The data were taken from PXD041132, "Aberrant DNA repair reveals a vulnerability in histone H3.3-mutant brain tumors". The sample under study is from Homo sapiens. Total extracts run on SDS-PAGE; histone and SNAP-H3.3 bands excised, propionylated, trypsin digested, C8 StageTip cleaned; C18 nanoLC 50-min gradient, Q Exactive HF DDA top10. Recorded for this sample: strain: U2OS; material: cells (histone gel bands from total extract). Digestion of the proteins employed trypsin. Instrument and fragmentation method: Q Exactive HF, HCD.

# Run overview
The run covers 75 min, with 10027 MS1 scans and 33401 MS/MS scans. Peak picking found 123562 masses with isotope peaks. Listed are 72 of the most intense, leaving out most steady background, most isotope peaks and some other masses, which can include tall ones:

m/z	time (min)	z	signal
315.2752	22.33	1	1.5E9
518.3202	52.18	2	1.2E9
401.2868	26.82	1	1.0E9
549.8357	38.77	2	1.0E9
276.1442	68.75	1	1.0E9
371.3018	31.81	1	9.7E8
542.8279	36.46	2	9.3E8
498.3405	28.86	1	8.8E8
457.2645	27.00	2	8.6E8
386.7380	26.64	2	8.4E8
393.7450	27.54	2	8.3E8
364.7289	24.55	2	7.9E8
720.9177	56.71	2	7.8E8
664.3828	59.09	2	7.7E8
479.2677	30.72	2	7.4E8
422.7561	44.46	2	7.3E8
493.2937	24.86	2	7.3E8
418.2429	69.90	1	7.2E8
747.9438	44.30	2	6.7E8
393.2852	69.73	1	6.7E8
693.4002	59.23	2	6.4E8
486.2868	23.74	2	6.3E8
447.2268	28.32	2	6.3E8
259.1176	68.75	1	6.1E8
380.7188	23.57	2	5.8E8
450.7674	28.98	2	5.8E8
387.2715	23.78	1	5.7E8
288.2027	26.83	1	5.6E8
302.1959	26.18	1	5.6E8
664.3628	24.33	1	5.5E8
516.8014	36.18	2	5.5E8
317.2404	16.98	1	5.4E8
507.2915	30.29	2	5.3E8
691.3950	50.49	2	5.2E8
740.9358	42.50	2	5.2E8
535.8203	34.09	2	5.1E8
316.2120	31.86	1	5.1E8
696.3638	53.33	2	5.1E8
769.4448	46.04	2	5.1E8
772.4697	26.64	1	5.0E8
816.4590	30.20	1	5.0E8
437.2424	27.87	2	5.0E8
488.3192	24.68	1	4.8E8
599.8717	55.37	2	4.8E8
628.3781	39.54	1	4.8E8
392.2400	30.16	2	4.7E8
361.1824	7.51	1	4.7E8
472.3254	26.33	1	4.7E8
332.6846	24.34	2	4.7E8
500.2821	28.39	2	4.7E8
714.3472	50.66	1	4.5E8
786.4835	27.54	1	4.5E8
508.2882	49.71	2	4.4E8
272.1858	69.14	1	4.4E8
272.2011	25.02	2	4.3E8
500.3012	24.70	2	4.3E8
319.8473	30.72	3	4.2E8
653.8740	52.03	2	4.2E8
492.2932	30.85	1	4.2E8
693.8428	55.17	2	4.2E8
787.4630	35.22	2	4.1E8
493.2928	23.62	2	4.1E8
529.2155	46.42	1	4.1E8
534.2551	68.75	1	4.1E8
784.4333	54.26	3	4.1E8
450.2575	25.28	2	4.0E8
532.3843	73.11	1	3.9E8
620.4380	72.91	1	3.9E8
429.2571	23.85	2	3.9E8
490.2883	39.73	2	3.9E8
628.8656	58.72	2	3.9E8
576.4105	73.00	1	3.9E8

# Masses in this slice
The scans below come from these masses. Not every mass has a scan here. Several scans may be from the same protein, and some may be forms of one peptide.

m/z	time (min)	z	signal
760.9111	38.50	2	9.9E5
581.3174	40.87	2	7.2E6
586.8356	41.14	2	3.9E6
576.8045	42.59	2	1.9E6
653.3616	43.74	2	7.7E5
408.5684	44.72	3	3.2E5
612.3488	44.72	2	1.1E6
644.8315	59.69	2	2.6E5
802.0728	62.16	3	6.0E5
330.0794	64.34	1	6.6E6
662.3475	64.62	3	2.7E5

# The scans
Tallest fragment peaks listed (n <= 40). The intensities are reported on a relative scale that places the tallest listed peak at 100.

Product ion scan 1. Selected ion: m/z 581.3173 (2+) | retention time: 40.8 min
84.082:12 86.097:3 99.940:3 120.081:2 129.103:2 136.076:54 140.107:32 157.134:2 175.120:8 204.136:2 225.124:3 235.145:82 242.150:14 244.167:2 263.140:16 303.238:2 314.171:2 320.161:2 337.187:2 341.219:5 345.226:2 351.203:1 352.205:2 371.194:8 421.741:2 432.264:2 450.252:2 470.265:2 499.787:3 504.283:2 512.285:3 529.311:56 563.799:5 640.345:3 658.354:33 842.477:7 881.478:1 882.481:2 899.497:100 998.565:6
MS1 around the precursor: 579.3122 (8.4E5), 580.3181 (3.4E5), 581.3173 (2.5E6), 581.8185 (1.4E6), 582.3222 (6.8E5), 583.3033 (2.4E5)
Proposed peptide: YVGK[Propionyl]EPSGLR 90%
Protein: Isoform 3 of Glutaminase kidney isoform, mitochondrial (GLS, O94925-3) (or a close relative)
What each peak is: 86.097 Imm-L/I, 136.076 Imm-Y, 175.120 y1+, 235.145 a2+, 242.150 int(GK[Propionyl]), 263.140 b2+, 314.171 int(K[Propionyl]E), 320.161 b3+, 341.219 int(VGK[Propionyl]), 345.226 y3+, 371.194 int(GK[Propionyl]E), 421.741 y7++, 450.252 y8++, 470.265 int(VGK[Propionyl]E), 499.787 y9++, 504.283 b4+, 512.285 y5-NH3+, 529.311 y5+, 640.345 y6-H2O+, 658.354 y6+, 842.477 y7+, 881.478 y8-H2O+, 899.497 y8+, 998.565 y9+

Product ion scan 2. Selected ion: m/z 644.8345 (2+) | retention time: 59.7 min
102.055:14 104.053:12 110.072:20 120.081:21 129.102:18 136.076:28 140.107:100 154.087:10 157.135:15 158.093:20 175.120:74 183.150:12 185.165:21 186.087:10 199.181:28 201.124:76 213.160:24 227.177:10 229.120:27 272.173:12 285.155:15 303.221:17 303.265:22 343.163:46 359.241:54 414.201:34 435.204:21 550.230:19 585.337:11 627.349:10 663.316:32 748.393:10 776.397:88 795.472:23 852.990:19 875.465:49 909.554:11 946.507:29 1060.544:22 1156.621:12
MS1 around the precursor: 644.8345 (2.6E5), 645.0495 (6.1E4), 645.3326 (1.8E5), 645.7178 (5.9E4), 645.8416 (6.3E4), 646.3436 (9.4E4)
Proposed peptide: DINAVLIDMER 99%
Protein: Double-stranded RNA-specific adenosine deaminase (ADAR, P55265)
What each peak is: 102.055 Imm-E, 104.053 Imm-M, 158.093 y1-NH3+, 175.120 y1+, 185.165 int(VL-CO), 186.087 int(NA), 199.181 int(LI-CO), 201.124 a2+, 213.160 int(VL), 227.177 int(LI), 229.120 b2+, 285.155 int(NAV), 343.163 b3+, 414.201 b4+, 435.204 y3+, 550.230 y4+, 663.316 y5+, 776.397 y6+, 875.465 y7+, 946.507 y8+, 1060.544 y9+

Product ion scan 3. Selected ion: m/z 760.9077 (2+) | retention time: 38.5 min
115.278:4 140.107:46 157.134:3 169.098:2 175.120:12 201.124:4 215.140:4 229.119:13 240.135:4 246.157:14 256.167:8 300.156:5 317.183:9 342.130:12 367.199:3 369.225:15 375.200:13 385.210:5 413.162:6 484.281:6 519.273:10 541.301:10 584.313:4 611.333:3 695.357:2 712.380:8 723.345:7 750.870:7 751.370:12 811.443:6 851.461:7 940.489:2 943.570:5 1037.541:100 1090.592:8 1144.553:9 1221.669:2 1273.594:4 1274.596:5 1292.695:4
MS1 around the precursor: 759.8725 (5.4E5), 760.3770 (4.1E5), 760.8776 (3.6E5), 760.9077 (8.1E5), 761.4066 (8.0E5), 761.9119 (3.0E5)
Proposed peptide: VEAK[Propionyl]PEVQSQPPR 90%
Protein: Ras GTPase-activating protein-binding protein 2 (G3BP2, Q9UN86)
What each peak is: 175.120 y1+, 201.124 a2+, 229.119 b2+, 256.167 int(AK[Propionyl]), 300.156 b3+, 367.199 int(EAK[Propionyl]-H2O), 369.225 y3+, 385.210 int(EAK[Propionyl]), 484.281 b4+, 519.273 y9++, 584.313 y5+, 611.333 y10++, 695.357 y6-NH3+, 712.380 y6+, 811.443 y7+, 940.489 y8+, 1037.541 y9+, 1221.669 y10+, 1292.695 y11+

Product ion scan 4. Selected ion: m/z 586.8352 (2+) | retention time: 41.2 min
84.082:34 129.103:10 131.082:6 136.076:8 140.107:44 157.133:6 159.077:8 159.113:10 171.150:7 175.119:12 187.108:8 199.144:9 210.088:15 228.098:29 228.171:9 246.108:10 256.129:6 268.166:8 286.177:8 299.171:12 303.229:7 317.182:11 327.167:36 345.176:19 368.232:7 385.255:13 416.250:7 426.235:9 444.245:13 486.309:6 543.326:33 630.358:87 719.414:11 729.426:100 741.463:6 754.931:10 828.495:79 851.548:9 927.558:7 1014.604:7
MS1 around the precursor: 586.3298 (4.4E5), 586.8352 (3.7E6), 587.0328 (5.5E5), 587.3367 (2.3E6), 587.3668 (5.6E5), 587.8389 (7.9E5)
Proposed peptide: ASSVVVSGTPIR 99%
Protein: Fumarylacetoacetase (FAH, P16930)
What each peak is: 131.082 a2+, 159.077 b2+, 159.113 int(SV-CO), 171.150 int(VV-CO), 175.119 y1+, 187.108 int(SV), 199.144 int(VV), 228.098 b3-H2O+, 246.108 b3+, 256.129 int(GTP), 268.166 int(SVV-H2O), 286.177 int(SVV), 317.182 a4+, 327.167 b4-H2O+, 345.176 b4+, 368.232 y3-NH3+, 385.255 y3+, 416.250 a5+, 426.235 b5-H2O+, 444.245 b5+, 486.309 y4+, 543.326 y5+, 630.358 b7+, 729.426 y7+, 828.495 y8+, 927.558 y9+, 1014.604 y10+

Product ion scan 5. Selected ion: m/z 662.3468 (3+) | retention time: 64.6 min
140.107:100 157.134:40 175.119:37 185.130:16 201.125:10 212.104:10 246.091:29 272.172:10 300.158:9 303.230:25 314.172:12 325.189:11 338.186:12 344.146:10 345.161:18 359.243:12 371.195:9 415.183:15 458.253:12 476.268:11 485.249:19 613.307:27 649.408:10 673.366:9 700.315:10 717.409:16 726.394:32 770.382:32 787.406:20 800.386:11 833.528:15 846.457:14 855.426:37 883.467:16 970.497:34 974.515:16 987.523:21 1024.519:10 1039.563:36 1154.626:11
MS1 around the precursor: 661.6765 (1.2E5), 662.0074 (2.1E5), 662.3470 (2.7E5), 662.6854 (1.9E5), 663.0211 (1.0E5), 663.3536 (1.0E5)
Proposed peptide: ALDDISESIK[Propionyl]ELQFYR selected as M+2 90%
Protein: Oligoribonuclease, mitochondrial (REXO2, Q9Y3B8)
What each peak is: 157.134 a2+, 175.119 y1+, 185.130 b2+, 300.158 b3+, 338.186 y2+, 344.146 int(LDD), 371.195 int(ELQ), 415.183 b4+, 485.249 y3+, 613.307 y4+, 726.394 y5+, 855.426 y6+, 1039.563 y7+

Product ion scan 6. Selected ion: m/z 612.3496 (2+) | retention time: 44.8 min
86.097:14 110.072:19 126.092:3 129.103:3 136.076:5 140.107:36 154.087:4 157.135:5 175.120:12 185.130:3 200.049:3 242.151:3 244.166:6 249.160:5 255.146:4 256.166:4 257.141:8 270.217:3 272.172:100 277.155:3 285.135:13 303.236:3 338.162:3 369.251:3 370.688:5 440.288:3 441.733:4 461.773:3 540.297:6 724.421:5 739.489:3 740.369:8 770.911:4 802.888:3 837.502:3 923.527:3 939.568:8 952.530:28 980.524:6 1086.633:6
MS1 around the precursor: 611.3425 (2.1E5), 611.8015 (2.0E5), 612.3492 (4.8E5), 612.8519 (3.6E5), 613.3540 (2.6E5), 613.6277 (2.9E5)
Proposed peptide: HFAK[Propionyl]K[Propionyl]LDPR 90%
Protein: Isoform 3 of Glutaminase kidney isoform, mitochondrial (GLS, O94925-3) (or a close relative)
What each peak is: 86.097 Imm-L/I, 110.072 Imm-H, 175.120 y1+, 255.146 y2-NH3+, 256.166 int(AK[Propionyl]), 257.141 a2+, 272.172 y2+, 285.135 b2+, 338.162 b3-H2O+, 369.251 int(K[Propionyl]K[Propionyl]), 440.288 int(AK[Propionyl]K[Propionyl]), 461.773 y7-NH3++, 540.297 b4+, 724.421 b5+, 837.502 b6+, 939.568 y7+, 952.530 b7+, 1086.633 y8+

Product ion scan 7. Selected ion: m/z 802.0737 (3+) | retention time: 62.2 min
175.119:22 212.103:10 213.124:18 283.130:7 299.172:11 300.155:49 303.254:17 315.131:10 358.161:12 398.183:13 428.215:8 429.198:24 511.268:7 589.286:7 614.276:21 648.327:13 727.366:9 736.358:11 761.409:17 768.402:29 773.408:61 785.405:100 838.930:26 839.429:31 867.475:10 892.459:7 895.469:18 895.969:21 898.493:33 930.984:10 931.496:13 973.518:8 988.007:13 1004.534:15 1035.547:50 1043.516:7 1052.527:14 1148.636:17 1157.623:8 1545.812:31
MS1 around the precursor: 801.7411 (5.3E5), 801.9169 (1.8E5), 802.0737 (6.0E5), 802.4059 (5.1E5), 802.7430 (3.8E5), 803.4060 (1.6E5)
Proposed peptide: DK[Propionyl]ENALMPNWLHLPVGYHGR selected as M+1 90%
Protein: Fumarylacetoacetase (FAH, P16930)
What each peak is: 175.119 y1+, 212.103 int(PN), 283.130 b2-NH3+, 299.172 int(NAL), 300.155 b2+, 315.131 int(ENA), 398.183 int(PNW), 428.215 int(K[Propionyl]EN), 429.198 b3+, 511.268 int(PNWL), 589.286 y5+, 614.276 b5+, 648.327 int(PNWLH), 727.366 b6+, 761.409 int(PNWLHL), 773.408 y13++, 785.405 y7+, 838.930 y14++, 839.429 y14++ isotope, 895.469 y15++, 895.969 y15++ isotope, 898.493 y8+, 930.984 y16++, 988.007 y17++, 1035.547 y9+, 1043.516 y18-H2O++, 1052.527 y18++, 1148.636 y10+, 1545.812 y13+

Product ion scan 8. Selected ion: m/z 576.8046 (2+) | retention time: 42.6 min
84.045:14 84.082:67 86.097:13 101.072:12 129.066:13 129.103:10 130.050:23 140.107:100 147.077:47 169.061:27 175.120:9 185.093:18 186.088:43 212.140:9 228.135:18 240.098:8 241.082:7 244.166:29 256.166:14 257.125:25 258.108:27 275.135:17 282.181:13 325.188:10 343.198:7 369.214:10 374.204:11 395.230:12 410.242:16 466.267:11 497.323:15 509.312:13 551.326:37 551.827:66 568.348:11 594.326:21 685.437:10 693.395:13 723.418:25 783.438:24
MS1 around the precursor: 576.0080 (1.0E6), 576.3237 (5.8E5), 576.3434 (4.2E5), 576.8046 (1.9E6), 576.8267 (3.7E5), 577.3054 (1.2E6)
Proposed peptide: GQPSPLAQVQQ 99%
Protein: Isoform 1 of Mitogen-activated protein kinase 8 (MAPK8, P45983-2) (or a close relative)
What each peak is: 84.045 Imm-Q-NH3, 86.097 Imm-L/I, 101.072 Imm-Q, 129.066 y1-H2O+, 130.050 y1-NH3+, 147.077 y1+, 169.061 b2-NH3+, 186.088 b2+, 257.125 y2-H2O+, 258.108 y2-NH3+, 275.135 y2+, 282.181 int(PLA), 369.214 int(SPLA), 374.204 y3+, 395.230 int(PSPL), 410.242 int(PLAQ), 466.267 int(PSPLA), 509.312 int(PLAQV), 594.326 int(PSPLAQ), 783.438 y7+

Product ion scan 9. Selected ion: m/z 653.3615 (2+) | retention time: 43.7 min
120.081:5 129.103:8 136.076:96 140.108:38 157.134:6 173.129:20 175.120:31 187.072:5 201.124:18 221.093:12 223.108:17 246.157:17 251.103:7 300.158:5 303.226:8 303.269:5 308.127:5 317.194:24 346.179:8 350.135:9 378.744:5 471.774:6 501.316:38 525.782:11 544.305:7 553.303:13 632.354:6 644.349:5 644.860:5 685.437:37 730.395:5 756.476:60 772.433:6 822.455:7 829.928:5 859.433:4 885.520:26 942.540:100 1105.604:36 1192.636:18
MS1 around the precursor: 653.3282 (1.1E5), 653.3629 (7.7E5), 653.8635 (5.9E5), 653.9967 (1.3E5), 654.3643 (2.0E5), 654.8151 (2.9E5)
Proposed peptide: LSYGEAK[Propionyl]K[Propionyl]AAR 90%
Protein: Double-stranded RNA-specific adenosine deaminase (ADAR, P55265)
What each peak is: 136.076 Imm-Y, 173.129 a2+, 175.120 y1+, 187.072 int(GE), 201.124 b2+, 221.093 int(YG), 223.108 int(SY-CO), 246.157 y2+, 251.103 int(SY), 308.127 int(SYG), 317.194 y3+, 346.179 b3-H2O+, 350.135 int(YGE), 378.744 y6++, 471.774 y8++, 501.316 y4+, 544.305 y9-H2O++, 553.303 y9++, 685.437 y5+, 756.476 y6+, 885.520 y7+, 942.540 y8+, 1105.604 y9+, 1192.636 y10+

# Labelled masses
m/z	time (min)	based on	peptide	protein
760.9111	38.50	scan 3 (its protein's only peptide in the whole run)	VEAK[Propionyl]PEVQSQPPR	G3BP2 (rests on one peptide)
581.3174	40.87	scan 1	YVGK[Propionyl]EPSGLR	GLS (or a close relative)
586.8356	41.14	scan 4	ASSVVVSGTPIR	FAH
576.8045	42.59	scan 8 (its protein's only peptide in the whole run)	GQPSPLAQVQQ	MAPK8 (or a close relative) (rests on one peptide)
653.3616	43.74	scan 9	LSYGEAK[Propionyl]K[Propionyl]AAR	ADAR
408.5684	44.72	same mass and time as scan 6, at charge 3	HFAK[Propionyl]K[Propionyl]LDPR	GLS (or a close relative)
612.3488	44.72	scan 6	HFAK[Propionyl]K[Propionyl]LDPR	GLS (or a close relative)
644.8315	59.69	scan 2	DINAVLIDMER	ADAR
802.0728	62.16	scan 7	DK[Propionyl]ENALMPNWLHLPVGYHGR selected as M+1	FAH
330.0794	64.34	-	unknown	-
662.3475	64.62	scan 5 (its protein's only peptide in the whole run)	ALDDISESIK[Propionyl]ELQFYR selected as M+2	REXO2 (rests on one peptide)

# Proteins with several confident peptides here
- Scans 1 and 6: 2 peptides of Isoform 3 of Glutaminase kidney isoform, mitochondrial (GLS, O94925-3). These scans cover residues 308-317 and 535-543 of its 598 residues. Each could also come from a close relative.
- Scans 2 and 9: 2 peptides of Double-stranded RNA-specific adenosine deaminase (ADAR, P55265). These scans cover residues 329-339 and 1180-1190 of its 1226 residues.
- Scans 4 and 7: 2 peptides of Fumarylacetoacetase (FAH, P16930). These scans cover residues 143-174 of its 419 residues.